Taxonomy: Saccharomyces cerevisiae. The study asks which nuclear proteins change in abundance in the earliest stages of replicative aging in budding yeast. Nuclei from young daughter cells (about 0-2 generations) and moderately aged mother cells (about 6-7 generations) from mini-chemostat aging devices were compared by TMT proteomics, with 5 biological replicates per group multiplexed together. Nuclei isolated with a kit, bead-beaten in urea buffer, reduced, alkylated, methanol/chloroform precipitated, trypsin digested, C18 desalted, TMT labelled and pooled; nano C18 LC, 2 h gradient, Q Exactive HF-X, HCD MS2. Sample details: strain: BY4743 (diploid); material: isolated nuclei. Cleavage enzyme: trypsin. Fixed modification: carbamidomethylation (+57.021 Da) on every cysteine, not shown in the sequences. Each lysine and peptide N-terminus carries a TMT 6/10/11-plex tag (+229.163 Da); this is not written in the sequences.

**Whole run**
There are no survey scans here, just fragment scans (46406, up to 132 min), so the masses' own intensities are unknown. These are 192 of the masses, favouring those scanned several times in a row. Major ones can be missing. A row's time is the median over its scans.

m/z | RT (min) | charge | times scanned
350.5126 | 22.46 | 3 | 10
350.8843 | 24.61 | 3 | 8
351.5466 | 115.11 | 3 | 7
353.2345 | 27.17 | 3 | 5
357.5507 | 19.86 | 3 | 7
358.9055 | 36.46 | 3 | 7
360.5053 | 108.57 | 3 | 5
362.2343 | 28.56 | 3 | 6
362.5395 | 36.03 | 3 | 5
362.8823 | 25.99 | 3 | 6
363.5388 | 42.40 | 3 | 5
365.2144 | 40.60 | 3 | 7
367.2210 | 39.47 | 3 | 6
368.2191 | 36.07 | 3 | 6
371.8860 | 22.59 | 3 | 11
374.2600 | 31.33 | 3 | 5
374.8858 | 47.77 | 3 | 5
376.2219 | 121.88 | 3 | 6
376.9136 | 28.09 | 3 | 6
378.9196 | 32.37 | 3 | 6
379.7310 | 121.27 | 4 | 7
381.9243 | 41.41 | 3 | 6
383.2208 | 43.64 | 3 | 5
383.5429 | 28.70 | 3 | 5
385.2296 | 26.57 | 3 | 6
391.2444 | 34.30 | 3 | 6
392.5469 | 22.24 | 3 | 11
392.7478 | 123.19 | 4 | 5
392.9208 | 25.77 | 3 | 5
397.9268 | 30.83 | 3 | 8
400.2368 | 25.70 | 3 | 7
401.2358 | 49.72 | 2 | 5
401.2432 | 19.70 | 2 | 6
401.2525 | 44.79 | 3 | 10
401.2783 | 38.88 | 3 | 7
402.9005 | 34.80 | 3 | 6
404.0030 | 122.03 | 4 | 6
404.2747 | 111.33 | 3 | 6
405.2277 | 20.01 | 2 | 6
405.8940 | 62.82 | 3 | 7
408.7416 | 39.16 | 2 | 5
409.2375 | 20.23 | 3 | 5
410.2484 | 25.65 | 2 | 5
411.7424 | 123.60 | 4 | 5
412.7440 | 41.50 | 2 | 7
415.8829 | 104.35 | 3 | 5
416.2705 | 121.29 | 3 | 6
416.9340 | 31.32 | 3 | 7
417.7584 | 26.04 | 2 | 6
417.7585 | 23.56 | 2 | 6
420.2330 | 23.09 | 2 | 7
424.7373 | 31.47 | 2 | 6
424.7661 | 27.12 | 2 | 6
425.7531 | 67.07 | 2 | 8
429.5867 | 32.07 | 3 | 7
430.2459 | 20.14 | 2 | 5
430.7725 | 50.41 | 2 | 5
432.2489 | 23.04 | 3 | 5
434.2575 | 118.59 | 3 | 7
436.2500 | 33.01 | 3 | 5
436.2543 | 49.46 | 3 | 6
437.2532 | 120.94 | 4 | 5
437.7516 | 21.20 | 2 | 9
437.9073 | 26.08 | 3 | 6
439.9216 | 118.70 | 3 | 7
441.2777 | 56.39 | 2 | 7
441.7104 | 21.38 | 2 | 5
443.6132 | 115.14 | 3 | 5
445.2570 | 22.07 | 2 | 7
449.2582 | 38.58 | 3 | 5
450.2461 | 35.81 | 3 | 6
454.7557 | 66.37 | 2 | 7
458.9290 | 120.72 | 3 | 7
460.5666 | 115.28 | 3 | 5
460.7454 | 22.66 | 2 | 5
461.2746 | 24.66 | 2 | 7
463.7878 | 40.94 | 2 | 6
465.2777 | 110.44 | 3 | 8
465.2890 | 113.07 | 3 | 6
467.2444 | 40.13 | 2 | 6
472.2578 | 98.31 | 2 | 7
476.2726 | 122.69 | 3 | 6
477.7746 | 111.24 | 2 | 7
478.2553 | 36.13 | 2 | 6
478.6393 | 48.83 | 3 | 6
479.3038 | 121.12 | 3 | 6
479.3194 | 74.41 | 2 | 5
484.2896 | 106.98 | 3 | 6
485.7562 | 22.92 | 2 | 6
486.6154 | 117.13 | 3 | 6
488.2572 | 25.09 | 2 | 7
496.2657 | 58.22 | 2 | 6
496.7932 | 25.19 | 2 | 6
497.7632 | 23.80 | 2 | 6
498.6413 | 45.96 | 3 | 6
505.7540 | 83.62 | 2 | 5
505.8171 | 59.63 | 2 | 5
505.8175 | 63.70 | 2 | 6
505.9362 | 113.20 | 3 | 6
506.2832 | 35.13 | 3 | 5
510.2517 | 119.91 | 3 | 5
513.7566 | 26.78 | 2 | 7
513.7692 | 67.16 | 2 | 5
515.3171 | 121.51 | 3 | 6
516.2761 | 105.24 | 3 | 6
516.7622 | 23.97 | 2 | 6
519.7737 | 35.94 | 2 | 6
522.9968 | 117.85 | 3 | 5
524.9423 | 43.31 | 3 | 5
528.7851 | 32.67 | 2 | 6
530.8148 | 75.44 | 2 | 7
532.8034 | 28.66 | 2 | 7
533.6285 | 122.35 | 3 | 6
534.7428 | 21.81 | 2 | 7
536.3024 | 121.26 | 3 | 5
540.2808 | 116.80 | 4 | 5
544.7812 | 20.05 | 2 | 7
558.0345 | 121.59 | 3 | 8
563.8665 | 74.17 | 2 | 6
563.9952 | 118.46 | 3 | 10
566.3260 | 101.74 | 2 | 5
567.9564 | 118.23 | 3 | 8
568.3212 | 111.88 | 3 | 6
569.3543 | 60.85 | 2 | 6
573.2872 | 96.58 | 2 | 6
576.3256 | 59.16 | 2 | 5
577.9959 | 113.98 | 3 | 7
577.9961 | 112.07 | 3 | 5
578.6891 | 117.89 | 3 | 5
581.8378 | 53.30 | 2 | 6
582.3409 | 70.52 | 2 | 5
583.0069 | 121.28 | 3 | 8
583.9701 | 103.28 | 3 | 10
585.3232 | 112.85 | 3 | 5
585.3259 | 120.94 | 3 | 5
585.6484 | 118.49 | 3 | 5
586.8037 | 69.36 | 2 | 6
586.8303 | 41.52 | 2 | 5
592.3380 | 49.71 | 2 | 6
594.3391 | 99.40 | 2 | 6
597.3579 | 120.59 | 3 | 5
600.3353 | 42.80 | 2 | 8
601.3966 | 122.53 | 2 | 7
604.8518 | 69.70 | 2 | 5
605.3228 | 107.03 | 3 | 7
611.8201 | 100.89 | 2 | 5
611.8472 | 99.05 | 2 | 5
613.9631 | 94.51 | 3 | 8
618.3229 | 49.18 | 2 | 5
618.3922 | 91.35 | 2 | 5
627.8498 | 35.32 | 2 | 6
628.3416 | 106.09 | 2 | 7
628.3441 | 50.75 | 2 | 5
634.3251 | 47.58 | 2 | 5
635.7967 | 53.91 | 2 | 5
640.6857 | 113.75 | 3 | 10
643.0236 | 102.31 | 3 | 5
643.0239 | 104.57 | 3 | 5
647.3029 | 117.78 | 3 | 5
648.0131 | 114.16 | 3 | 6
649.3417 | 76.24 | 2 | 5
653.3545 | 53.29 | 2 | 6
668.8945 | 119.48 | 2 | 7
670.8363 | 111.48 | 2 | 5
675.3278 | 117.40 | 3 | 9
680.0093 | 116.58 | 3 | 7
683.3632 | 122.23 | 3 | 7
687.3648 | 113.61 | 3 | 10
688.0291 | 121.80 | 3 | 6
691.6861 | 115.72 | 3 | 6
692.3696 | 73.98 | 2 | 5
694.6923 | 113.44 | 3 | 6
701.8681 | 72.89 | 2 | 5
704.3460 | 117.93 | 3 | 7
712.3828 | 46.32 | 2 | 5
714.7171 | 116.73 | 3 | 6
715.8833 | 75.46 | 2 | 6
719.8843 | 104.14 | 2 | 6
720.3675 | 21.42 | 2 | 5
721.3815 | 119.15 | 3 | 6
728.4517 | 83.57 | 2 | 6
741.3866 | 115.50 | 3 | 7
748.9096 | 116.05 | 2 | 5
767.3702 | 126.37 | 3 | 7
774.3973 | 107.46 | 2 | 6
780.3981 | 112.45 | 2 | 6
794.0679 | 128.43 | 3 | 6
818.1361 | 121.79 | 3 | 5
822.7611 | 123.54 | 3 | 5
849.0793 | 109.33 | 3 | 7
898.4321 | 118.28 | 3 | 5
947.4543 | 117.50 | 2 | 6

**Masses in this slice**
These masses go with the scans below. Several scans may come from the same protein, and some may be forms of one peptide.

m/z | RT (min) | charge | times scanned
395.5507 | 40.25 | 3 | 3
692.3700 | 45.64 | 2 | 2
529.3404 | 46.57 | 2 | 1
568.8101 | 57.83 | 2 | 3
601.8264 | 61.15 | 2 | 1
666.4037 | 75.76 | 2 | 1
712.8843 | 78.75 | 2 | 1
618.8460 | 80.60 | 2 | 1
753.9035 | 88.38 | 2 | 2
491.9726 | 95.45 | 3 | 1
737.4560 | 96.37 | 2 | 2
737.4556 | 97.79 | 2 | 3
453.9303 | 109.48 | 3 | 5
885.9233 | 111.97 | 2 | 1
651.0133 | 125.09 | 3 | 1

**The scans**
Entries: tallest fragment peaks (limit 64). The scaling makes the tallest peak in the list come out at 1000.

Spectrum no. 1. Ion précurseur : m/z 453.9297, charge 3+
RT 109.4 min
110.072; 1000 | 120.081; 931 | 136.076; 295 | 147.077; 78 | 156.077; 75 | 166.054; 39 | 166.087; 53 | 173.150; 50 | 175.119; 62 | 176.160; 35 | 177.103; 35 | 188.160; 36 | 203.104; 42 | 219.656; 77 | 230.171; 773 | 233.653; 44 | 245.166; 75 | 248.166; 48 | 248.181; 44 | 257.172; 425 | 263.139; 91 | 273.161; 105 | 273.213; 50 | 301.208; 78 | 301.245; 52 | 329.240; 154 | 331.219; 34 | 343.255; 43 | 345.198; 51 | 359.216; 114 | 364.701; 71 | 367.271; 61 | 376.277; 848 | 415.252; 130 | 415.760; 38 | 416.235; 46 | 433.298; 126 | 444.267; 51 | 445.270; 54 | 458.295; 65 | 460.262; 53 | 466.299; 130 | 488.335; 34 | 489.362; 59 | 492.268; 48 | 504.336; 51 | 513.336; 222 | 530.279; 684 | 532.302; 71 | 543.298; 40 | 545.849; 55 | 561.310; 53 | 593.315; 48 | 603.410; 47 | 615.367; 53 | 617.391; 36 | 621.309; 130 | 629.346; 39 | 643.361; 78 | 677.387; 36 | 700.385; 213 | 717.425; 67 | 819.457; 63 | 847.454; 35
Marked peaks: 376.277 [y1]; 513.336 [y2]; 257.172 [y2 2+]; 717.425 [y4]; 359.216 [y4 2+]; 415.760 [y5 2+]; 301.208 [b1]; 415.252 [b2]; 530.279 [b3]; 643.361 [b4]; 700.385 [b5]; 847.454 [b6]; 273.213 [a1]; 615.367 [a4]; 819.457 [a6]; 110.072 [immonium H]; 120.081 [immonium F]; 230.171 [tag ion]
What it could be:
1. ANDIGFHK, 0.99
Source protein: Small ribosomal subunit protein uS14B (RPS29B, P41058)

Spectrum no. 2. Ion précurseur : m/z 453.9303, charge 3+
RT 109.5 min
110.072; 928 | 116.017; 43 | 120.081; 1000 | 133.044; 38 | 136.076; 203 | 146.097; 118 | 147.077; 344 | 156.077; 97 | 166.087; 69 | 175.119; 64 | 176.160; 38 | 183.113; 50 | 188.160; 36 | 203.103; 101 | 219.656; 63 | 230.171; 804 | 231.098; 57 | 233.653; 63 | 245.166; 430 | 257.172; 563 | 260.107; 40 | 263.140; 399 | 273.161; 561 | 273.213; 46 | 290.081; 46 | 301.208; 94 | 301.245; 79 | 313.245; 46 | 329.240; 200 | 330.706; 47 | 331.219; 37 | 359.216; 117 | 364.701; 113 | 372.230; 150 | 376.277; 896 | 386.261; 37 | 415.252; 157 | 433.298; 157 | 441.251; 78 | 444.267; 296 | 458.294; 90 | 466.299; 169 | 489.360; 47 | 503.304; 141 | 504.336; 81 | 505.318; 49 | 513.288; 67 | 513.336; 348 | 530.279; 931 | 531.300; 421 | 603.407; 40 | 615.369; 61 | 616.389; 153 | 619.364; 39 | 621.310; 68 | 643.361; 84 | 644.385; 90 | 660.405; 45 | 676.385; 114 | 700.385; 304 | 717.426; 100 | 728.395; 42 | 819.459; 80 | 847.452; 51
Same precursor as scan 1 and at about the same time. The peaks in common include that scan's b4, b5, b6, y1, y2, y2 2+, y4 and y4 2+.
Marked peaks: 376.277 [y1]; 513.336 [y2]; 257.172 [y2 2+]; 660.405 [y3]; 330.706 [y3 2+]; 717.426 [y4]; 359.216 [y4 2+]; 301.208 [b1]; 415.252 [b2]; 530.279 [b3]; 643.361 [b4]; 700.385 [b5]; 847.452 [b6]; 273.213 [a1]; 615.369 [a4]; 819.459 [a6]; 110.072 [immonium H]; 120.081 [immonium F]; 230.171 [tag ion]
What it could be:
1. ANDIGFHK, 0.99
Source protein: Small ribosomal subunit protein uS14B (RPS29B, P41058)

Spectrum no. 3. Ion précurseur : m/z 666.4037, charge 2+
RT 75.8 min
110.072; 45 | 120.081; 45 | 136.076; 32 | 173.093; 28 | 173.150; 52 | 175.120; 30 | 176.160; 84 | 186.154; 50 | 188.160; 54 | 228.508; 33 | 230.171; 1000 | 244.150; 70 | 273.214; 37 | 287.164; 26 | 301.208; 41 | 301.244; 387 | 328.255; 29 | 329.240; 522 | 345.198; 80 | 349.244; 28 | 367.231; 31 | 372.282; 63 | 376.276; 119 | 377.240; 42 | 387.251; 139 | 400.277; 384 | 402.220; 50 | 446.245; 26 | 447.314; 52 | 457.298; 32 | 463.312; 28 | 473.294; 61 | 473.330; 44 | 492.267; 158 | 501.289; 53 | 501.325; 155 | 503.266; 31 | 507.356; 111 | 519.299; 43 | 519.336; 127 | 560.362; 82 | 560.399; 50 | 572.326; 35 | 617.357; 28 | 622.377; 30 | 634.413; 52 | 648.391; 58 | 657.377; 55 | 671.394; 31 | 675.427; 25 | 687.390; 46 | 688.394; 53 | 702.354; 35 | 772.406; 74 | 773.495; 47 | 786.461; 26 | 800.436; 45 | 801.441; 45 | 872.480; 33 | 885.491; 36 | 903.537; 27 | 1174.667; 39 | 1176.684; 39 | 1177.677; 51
Marked peaks: 376.276 [y1]; 447.314 [y2]; 560.399 [y3]; 675.427 [y4]; 903.537 [y6]; 301.208 [b1]; 657.377 [b4]; 772.406 [b5]; 885.491 [b6]; 273.214 [a1]; 230.171 [tag ion]
What it could be:
1. AQLDDIAK, 0.85
2. something unlisted, 0.15
Source protein: Conserved oligomeric Golgi complex subunit 8 (COG8, Q04632)

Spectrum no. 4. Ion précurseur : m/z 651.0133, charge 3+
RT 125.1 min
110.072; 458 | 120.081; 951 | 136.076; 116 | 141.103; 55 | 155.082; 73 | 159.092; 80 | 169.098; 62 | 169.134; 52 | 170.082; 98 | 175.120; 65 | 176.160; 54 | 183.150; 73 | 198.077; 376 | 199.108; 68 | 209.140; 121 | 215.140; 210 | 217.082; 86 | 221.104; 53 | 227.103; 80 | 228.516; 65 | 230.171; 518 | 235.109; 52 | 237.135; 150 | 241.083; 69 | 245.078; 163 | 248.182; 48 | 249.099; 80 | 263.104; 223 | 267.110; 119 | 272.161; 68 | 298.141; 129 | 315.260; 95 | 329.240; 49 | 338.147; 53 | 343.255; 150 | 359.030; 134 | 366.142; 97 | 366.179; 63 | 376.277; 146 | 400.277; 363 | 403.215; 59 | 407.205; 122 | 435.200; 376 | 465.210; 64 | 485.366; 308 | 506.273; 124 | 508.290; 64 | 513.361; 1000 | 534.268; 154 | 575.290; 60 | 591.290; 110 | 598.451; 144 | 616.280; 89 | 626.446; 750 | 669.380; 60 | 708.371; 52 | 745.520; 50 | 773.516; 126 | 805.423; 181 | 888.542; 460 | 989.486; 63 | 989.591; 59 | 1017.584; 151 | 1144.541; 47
Marked peaks: 215.140 [y2]; 272.161 [y3]; 508.290 [y5]; 708.371 [y7]; 805.423 [y8]; 403.215 [y8 2+]; 343.255 [b1]; 400.277 [b2]; 513.361 [b3]; 626.446 [b4]; 773.516 [b5]; 888.542 [b6]; 1017.584 [b7]; 315.260 [a1]; 485.366 [a3]; 598.451 [a4]; 745.520 [a5]; 989.591 [a7]; 141.103 [int PA-CO]; 155.082 [int GP]; 169.098 [int PA]; 199.108 [int EP-CO]; 209.140 [int HV-CO]; 217.082 [int DE-CO]; 227.103 [int EP]; 235.109 [int FD-CO]; 237.135 [int HV]; 245.078 [int DE]; 249.099 [int EH-H2O]; 263.104 [int FD]; 267.110 [int EH]; 298.141 [int EPA]; 338.147 [int AEH]; 366.179 [int EHV]; 435.200 [int PAEH]; 534.268 [int PAEHV]; 591.290 [int PAEHVG]; 110.072 [immonium H]; 120.081 [immonium F]; 230.171 [tag ion]
What it could be:
1. LGLIFDEEPAEHVGPV, 0.99
Source protein: Protein YRO2 (YRO2, P38079)

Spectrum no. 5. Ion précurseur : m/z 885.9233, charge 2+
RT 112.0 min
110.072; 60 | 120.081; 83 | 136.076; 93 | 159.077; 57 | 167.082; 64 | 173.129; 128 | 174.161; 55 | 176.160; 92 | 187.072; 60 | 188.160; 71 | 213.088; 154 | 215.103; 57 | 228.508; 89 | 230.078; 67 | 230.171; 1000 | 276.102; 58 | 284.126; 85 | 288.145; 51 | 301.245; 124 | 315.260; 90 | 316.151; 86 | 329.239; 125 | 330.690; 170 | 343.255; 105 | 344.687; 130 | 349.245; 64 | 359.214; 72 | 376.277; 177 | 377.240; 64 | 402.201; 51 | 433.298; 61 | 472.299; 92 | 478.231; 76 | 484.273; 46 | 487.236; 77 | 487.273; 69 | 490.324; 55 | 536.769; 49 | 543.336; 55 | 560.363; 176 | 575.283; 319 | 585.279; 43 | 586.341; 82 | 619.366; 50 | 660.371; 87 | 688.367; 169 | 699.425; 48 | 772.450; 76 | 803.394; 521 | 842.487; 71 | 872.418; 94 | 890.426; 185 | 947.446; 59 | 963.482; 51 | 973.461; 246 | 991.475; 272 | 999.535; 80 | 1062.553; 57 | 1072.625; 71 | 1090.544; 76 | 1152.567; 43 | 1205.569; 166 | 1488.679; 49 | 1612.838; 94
Marked peaks: 575.283 [b3]; 688.367 [b4]; 803.394 [b5]; 890.426 [b6]; 991.475 [b7]; 1090.544 [b8]; 1205.569 [b9]; 872.418 [b6-H2O]; 973.461 [b7-H2O]; 1488.679 [b12-H2O]; 660.371 [a4]; 963.482 [a7]; 1062.553 [a8]; 316.151 [int IDS]; 120.081 [immonium F]; 230.171 [tag ion]
What it could be:
1. ANCIDSTVDAETVF, 0.99
Source protein: rRNA 2'-O-methyltransferase fibrillarin (NOP1, P15646)

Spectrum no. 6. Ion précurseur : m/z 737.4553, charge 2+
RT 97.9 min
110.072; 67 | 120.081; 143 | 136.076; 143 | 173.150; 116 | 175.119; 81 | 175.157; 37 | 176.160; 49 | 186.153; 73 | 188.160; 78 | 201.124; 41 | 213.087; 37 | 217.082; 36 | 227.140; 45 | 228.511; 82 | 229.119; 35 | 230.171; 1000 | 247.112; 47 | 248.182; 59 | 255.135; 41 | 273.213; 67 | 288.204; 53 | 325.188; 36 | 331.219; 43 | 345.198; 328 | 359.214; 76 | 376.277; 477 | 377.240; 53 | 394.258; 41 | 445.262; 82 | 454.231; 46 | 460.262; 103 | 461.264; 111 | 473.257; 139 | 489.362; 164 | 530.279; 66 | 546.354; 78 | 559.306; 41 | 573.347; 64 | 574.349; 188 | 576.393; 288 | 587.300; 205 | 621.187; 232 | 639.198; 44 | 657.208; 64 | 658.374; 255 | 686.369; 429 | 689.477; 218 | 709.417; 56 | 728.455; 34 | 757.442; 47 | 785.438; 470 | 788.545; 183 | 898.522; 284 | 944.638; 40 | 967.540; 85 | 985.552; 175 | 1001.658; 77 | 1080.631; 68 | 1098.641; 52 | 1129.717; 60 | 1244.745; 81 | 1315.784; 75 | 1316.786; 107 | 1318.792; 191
Marked peaks: 376.277 [y1]; 489.362 [y2]; 576.393 [y3]; 689.477 [y4]; 788.545 [y5]; 944.638 [y7]; 1001.658 [y8]; 1129.717 [y9]; 345.198 [b1]; 473.257 [b2]; 530.279 [b3]; 587.300 [b4]; 686.369 [b5]; 785.438 [b6]; 898.522 [b7]; 985.552 [b8]; 1098.641 [b9]; 967.540 [b8-H2O]; 1080.631 [b9-H2O]; 445.262 [a2]; 559.306 [a4]; 658.374 [a5]; 757.442 [a6]; 728.455 [precursor-H2O 2+]; 201.124 [int IS]; 230.171 [tag ion]
What it could be:
1. DQGGVVISIK, 0.99
Source protein: rRNA 2'-O-methyltransferase fibrillarin (NOP1, P15646)

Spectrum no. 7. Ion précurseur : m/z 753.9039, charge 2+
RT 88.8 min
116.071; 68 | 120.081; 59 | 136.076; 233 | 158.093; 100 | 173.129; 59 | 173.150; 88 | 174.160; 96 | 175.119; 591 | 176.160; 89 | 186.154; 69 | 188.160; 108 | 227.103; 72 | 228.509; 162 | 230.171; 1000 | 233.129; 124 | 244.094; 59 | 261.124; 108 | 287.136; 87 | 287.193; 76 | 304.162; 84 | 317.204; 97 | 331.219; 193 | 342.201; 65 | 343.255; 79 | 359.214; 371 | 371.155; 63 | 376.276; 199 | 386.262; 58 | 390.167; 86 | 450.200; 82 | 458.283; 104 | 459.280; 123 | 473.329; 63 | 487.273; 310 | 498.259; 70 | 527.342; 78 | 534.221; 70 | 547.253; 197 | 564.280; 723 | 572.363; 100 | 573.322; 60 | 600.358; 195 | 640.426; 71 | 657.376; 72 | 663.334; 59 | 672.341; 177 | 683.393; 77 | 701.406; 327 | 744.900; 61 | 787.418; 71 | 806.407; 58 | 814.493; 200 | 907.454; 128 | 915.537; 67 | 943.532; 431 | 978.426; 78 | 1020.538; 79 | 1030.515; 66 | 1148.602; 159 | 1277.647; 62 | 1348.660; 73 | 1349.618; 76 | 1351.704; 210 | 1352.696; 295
Marked peaks: 175.119 [y1]; 304.162 [y2]; 564.280 [y4]; 806.407 [y6]; 907.454 [y7]; 1020.538 [y8]; 1148.602 [y9]; 359.214 [b1]; 487.273 [b2]; 600.358 [b3]; 701.406 [b4]; 814.493 [b5]; 943.532 [b6]; 158.093 [y1-NH3]; 287.136 [y2-NH3]; 450.200 [y3-NH3]; 547.253 [y4-NH3]; 683.393 [b4-H2O]; 331.219 [a1]; 459.280 [a2]; 572.363 [a3]; 915.537 [a6]; 744.900 [precursor-H2O 2+]; 227.103 [int EP]; 233.129 [int PY-CO]; 261.124 [int PY]; 390.167 [int EPY]; 136.076 [immonium Y]; 230.171 [tag ion]
What it could be:
1. EQLTLEPYER, 0.99
Source protein: rRNA 2'-O-methyltransferase fibrillarin (NOP1, P15646)

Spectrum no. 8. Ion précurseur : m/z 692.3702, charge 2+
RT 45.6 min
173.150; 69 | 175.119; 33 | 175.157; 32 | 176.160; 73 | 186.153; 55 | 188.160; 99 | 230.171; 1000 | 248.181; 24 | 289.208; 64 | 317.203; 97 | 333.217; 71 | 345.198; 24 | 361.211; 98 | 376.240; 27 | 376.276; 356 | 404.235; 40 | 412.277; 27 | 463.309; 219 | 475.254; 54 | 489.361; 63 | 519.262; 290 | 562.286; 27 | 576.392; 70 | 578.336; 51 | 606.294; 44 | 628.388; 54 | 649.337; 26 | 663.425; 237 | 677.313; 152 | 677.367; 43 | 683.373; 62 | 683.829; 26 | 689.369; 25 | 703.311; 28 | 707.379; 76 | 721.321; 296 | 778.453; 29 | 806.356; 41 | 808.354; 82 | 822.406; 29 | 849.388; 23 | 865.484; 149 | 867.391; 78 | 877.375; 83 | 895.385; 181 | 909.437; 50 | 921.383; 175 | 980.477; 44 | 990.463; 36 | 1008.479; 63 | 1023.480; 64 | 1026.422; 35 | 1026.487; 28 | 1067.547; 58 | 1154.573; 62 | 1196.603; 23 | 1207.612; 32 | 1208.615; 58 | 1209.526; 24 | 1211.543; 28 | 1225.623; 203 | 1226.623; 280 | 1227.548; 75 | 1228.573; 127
Marked peaks: 376.276 [y1]; 489.361 [y2]; 576.392 [y3]; 663.425 [y4]; 778.453 [y5]; 865.484 [y6]; 1067.547 [y8]; 317.203 [b1]; 404.235 [b2]; 519.262 [b3]; 606.294 [b4]; 721.321 [b5]; 808.354 [b6]; 895.385 [b7]; 1008.479 [b8]; 703.311 [b5-H2O]; 877.375 [b7-H2O]; 990.463 [b8-H2O]; 289.208 [a1]; 376.240 [a2]; 867.391 [a7]; 980.477 [a8]; 683.373 [precursor-H2O 2+]; 230.171 [tag ion]
What it could be:
1. SSDSDSSIK, 0.99
Source protein: Protein YRO2 (YRO2, P38079)
Likely also present: MNSDEDSK (2+, m/z 692.34): 463.309 [y2]; 475.254 [b2]; 562.286 [b3]; 578.336 [y3]; 677.313 [b4]; 707.379 [y4]; 806.356 [b5]; 822.406 [y5]; 909.437 [y6]; 921.383 [b6]; 1023.480 [y7]

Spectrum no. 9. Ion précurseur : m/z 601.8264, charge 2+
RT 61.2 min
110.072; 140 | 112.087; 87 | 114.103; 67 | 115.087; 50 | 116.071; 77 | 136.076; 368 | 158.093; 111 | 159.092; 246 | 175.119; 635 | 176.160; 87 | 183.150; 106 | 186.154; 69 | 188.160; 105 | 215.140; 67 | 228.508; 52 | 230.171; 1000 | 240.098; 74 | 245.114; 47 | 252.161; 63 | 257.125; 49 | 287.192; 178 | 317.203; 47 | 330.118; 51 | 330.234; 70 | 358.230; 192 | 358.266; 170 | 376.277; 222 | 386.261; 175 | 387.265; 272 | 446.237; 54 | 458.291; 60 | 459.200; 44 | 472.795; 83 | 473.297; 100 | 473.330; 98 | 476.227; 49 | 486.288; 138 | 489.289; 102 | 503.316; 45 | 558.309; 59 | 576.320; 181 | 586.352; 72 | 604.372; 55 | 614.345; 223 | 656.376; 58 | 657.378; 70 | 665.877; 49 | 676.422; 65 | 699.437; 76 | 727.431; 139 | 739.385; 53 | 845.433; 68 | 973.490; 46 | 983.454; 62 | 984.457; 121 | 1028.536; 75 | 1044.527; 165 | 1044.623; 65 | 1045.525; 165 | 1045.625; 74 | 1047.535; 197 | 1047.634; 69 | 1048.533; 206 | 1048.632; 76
Marked peaks: 175.119 [y1]; 476.227 [y3]; 845.433 [y6]; 358.230 [b1]; 486.288 [b2]; 614.345 [b3]; 727.431 [b4]; 1028.536 [b6]; 158.093 [y1-NH3]; 459.200 [y3-NH3]; 330.234 [a1]; 458.291 [a2]; 586.352 [a3]; 699.437 [a4]; 112.087 [immonium R-NH3]; 159.092 [immonium W]; 230.171 [tag ion]
What it could be:
1. QQQLWDR, 0.90
Source protein: Acyl-coenzyme A diphosphatase SCS3 (SCS3, P53012)

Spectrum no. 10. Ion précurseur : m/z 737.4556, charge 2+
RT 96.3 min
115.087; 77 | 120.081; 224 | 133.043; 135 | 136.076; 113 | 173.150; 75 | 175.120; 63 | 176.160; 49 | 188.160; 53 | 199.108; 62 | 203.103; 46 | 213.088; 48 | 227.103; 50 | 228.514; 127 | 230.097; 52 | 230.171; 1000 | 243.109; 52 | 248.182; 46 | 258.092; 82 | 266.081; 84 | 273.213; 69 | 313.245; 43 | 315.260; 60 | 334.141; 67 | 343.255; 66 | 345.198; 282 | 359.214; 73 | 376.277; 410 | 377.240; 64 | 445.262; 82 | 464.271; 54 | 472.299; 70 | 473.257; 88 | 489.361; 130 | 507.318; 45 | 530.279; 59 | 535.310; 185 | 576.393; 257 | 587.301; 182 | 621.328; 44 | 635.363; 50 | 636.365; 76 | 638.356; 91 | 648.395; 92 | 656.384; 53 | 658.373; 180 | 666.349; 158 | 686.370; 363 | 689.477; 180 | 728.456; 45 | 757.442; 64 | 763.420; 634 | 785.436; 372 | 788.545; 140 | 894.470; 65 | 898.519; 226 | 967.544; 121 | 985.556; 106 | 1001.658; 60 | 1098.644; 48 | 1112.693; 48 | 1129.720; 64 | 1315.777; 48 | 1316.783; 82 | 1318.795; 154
Same precursor as scan 6, but 2 min earlier. Shared peaks include that scan's b9, y1, y2, y3, y4, y5, y8 and y9.
Marked peaks: 376.277 [y1]; 489.361 [y2]; 576.393 [y3]; 689.477 [y4]; 788.545 [y5]; 1001.658 [y8]; 1129.720 [y9]; 345.198 [b1]; 473.257 [b2]; 530.279 [b3]; 587.301 [b4]; 686.370 [b5]; 785.436 [b6]; 898.519 [b7]; 985.556 [b8]; 1098.644 [b9]; 1112.693 [y9-NH3]; 967.544 [b8-H2O]; 445.262 [a2]; 658.373 [a5]; 757.442 [a6]; 728.456 [precursor-H2O 2+]; 243.109 [int QGG]; 230.171 [tag ion]
What it could be:
1. DQGGVVISIK, 0.99
Source protein: rRNA 2'-O-methyltransferase fibrillarin (NOP1, P15646)

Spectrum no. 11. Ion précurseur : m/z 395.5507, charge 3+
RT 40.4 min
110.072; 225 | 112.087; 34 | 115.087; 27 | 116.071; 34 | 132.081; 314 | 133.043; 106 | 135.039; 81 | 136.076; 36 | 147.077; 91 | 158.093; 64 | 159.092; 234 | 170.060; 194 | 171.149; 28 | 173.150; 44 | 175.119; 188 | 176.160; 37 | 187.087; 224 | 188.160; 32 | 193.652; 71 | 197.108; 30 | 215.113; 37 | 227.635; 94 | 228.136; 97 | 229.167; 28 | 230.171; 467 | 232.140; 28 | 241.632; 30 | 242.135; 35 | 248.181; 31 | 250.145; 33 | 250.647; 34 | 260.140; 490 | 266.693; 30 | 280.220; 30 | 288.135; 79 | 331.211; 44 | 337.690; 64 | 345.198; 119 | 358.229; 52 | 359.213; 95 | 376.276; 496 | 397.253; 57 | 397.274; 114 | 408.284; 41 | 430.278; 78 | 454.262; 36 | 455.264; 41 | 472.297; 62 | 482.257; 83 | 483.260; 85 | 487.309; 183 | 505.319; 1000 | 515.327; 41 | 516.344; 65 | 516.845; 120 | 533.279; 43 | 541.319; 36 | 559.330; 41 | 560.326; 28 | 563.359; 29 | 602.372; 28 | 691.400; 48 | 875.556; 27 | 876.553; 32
Marked peaks: 175.119 [y1]; 232.140 [y2]; 331.211 [y3]; 430.278 [y4]; 345.198 [b1]; 482.257 [b2]; 241.632 [b2 2+]; 158.093 [y1-NH3]; 215.113 [y2-NH3]; 454.262 [a2]; 110.072 [immonium H]; 112.087 [immonium R-NH3]; 133.043 [immonium C(cam)]; 230.171 [tag ion]
What it could be:
1. DHCIVVGR, 0.90
Source protein: rRNA 2'-O-methyltransferase fibrillarin (NOP1, P15646)

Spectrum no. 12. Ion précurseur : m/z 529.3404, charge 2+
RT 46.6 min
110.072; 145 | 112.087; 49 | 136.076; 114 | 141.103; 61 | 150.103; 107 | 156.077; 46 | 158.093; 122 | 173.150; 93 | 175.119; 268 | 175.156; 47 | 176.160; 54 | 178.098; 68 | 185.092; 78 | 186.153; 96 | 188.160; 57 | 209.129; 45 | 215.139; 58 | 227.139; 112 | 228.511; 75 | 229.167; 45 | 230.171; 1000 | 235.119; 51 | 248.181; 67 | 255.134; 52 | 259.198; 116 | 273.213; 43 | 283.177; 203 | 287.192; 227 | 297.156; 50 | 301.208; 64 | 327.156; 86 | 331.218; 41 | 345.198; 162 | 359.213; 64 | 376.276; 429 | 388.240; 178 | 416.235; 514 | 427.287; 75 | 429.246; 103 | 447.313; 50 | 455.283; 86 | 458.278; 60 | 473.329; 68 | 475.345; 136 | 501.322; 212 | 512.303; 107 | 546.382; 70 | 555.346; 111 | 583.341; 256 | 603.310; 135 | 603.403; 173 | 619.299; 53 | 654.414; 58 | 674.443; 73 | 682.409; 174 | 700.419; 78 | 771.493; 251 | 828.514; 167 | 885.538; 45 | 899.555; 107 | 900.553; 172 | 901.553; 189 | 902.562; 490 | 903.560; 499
Marked peaks: 376.276 [y1]; 475.345 [y2]; 546.382 [y3]; 603.403 [y4]; 674.443 [y5]; 771.493 [y6]; 287.192 [b1]; 455.283 [b3]; 512.303 [b4]; 583.341 [b5]; 682.409 [b6]; 259.198 [a1]; 427.287 [a3]; 555.346 [a5]; 654.414 [a6]; 297.156 [int PAGA]; 230.171 [tag ion]
What it could be:
1. GPAGAVK, 0.99
Source protein: Histone H1 (HHO1, P53551)

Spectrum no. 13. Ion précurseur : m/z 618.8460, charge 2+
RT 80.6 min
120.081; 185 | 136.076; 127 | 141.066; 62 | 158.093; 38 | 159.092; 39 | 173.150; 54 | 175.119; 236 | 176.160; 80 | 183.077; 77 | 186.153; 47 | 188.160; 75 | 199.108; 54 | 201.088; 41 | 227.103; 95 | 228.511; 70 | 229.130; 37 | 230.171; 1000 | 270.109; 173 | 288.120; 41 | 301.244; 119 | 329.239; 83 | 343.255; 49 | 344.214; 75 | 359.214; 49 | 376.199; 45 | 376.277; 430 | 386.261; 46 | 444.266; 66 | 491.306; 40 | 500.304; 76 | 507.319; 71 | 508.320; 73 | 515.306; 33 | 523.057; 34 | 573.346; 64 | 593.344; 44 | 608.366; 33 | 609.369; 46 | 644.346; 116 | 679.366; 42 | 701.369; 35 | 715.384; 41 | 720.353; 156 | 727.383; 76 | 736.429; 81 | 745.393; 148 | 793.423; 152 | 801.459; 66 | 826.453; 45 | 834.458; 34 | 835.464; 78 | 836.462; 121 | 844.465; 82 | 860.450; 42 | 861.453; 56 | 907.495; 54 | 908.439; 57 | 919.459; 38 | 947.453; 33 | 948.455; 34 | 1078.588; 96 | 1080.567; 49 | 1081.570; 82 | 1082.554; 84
Marked peaks: 175.119 [y1]; 593.344 [y5]; 793.423 [y7]; 908.439 [y8]; 329.239 [b1]; 444.266 [b2]; 515.306 [b3]; 644.346 [b4]; 745.393 [b5]; 844.465 [b6]; 158.093 [y1-NH3]; 229.130 [y2-NH3]; 376.199 [y3-NH3]; 727.383 [b5-H2O]; 826.453 [b6-H2O]; 301.244 [a1]; 120.081 [immonium F]; 230.171 [tag ion]
What it could be:
1. VDAETVFAR, 0.99
Source protein: rRNA 2'-O-methyltransferase fibrillarin (NOP1, P15646)

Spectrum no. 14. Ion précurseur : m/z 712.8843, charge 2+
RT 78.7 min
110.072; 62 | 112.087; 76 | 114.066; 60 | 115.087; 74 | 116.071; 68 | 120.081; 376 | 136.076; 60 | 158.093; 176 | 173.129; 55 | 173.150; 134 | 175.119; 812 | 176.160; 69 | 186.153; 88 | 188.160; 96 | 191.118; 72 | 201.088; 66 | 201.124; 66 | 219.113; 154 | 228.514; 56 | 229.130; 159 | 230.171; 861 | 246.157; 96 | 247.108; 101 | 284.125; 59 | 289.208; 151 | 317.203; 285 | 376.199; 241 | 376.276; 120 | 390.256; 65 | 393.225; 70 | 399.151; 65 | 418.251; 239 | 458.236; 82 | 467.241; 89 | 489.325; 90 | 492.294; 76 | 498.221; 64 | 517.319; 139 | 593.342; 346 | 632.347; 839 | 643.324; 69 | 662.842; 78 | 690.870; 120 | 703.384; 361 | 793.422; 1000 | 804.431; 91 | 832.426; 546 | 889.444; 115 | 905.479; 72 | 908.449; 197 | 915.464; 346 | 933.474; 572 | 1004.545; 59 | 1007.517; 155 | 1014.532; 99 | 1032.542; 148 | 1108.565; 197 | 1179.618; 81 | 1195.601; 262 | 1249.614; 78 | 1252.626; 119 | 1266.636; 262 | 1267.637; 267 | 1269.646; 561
Compared with scan 13, the neutral mass is about 188.08 Da heavier. The peaks in common include scan 13's y1, y5, y7 and y8. Moved by the same mass: that scan's b1 to 517.319 (b3 here), b2 to 632.347 (b4 here), b3 to 703.384 (b5 here), b4 to 832.426 (b6 here), b5 to 933.474 (b7 here).
Marked peaks: 175.119 [y1]; 246.157 [y2]; 393.225 [y3]; 492.294 [y4]; 593.342 [y5]; 793.422 [y7]; 908.449 [y8]; 1007.517 [y9]; 1108.565 [y10]; 317.203 [b1]; 418.251 [b2]; 517.319 [b3]; 632.347 [b4]; 703.384 [b5]; 832.426 [b6]; 933.474 [b7]; 1032.542 [b8]; 1179.618 [b9]; 158.093 [y1-NH3]; 229.130 [y2-NH3]; 376.199 [y3-NH3]; 915.464 [b7-H2O]; 1014.532 [b8-H2O]; 289.208 [a1]; 390.256 [a2]; 489.325 [a3]; 804.431 [a6]; 905.479 [a7]; 1004.545 [a8]; 173.129 [int TV-CO]; 191.118 [int FA-CO]; 201.088 [int AE]; 201.124 [int TV]; 219.113 [int FA]; 112.087 [immonium R-NH3]; 120.081 [immonium F]; 230.171 [tag ion]
What it could be:
1. STVDAETVFAR, 0.99
Source protein: rRNA 2'-O-methyltransferase fibrillarin (NOP1, P15646)

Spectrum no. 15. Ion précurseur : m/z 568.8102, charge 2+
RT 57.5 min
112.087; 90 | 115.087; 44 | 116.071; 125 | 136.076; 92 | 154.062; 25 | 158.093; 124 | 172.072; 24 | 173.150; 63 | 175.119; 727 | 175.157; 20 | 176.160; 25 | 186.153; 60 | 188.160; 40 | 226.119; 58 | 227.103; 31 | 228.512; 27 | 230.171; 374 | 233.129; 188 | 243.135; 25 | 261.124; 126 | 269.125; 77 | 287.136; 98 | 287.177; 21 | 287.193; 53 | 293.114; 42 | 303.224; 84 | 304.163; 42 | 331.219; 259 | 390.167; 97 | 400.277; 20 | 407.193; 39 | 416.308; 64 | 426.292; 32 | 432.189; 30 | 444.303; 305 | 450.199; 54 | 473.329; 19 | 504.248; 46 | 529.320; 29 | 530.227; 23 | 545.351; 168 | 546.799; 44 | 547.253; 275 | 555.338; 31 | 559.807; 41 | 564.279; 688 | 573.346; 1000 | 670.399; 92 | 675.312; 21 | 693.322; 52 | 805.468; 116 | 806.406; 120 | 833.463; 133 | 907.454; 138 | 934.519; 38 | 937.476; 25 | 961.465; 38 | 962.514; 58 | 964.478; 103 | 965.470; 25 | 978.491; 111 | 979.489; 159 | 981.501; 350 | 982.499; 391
Relative to scan 7, this peptide measures about 370.19 Da lighter. Recurring here: that scan's y1, y2, y4 and y6. Moved by the same mass: scan 7's b4 to 331.219 (b1 here), b5 to 444.303 (b2 here), b6 to 573.346 (b3 here).
Marked peaks: 175.119 [y1]; 304.163 [y2]; 564.279 [y4]; 693.322 [y5]; 806.406 [y6]; 331.219 [b1]; 444.303 [b2]; 573.346 [b3]; 670.399 [b4]; 833.463 [b5]; 962.514 [b6]; 158.093 [y1-NH3]; 287.136 [y2-NH3]; 450.199 [y3-NH3]; 547.253 [y4-NH3]; 675.312 [y5-H2O]; 426.292 [b2-H2O]; 555.338 [b3-H2O]; 303.224 [a1]; 416.308 [a2]; 545.351 [a3]; 805.468 [a5]; 559.807 [precursor-H2O 2+]; 227.103 [int EP]; 233.129 [int PY-CO]; 243.135 [int LE]; 261.124 [int PY]; 293.114 [int YE]; 390.167 [int EPY]; 112.087 [immonium R-NH3]; 136.076 [immonium Y]; 230.171 [tag ion]
What it could be:
1. TLEPYER, 0.99
Source protein: rRNA 2'-O-methyltransferase fibrillarin (NOP1, P15646)

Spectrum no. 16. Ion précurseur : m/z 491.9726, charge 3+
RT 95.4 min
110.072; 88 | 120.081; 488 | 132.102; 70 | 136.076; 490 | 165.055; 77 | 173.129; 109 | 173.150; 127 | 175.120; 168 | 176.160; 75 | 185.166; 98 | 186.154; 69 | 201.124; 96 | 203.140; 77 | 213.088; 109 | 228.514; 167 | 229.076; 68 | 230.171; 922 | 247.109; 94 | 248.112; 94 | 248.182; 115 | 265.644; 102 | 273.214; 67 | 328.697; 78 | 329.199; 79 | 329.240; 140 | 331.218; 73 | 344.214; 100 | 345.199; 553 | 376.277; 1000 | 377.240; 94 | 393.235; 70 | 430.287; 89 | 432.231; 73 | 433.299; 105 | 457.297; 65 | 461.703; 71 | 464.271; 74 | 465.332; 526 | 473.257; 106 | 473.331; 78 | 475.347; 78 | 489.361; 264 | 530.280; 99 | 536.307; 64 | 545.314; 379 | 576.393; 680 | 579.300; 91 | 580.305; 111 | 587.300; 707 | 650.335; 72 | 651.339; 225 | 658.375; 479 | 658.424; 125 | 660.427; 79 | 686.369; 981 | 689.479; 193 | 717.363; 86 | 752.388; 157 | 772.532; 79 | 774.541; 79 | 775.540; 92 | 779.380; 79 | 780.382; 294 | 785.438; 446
The same neutral mass as scan 6, at another charge, but 2 min earlier. Shared peaks include that scan's b3, b4, b5, b6, y1, y2, y3 and y4.
Marked peaks: 376.277 [y1]; 489.361 [y2]; 576.393 [y3]; 689.479 [y4]; 345.199 [b1]; 473.257 [b2]; 530.280 [b3]; 587.300 [b4]; 686.369 [b5]; 785.438 [b6]; 658.375 [a5]; 230.171 [tag ion]
What it could be:
1. DQGGVVISIK, 0.99
Source protein: rRNA 2'-O-methyltransferase fibrillarin (NOP1, P15646)

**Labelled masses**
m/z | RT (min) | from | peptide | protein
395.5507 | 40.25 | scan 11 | DHCIVVGR | NOP1
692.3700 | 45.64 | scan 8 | SSDSDSSIK | YRO2
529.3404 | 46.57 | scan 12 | GPAGAVK | HHO1
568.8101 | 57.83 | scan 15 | TLEPYER | NOP1
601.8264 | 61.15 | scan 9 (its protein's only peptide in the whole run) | QQQLWDR | SCS3 (rests on one peptide)
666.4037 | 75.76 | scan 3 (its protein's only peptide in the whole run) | AQLDDIAK | COG8 (rests on one peptide)
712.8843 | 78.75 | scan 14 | STVDAETVFAR | NOP1
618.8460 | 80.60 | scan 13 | VDAETVFAR | NOP1
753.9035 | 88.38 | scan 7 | EQLTLEPYER | NOP1
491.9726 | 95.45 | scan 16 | DQGGVVISIK | NOP1
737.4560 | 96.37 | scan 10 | DQGGVVISIK | NOP1
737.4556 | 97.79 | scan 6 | DQGGVVISIK | NOP1
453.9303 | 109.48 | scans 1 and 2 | ANDIGFHK | RPS29B
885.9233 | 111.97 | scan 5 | ANCIDSTVDAETVF | NOP1
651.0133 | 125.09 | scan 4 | LGLIFDEEPAEHVGPV | YRO2

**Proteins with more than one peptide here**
- Scans 4 and 8: 2 peptides of Protein YRO2 (YRO2, P38079). These scans cover residues 268-283 and 296-304 of its 344 residues.
- Scans 5, 6, 7, 10, 11, 13, 14, 15 and 16: 7 peptides of rRNA 2'-O-methyltransferase fibrillarin (NOP1, P15646). These scans cover residues 263-288 and 302-319 of its 327 residues.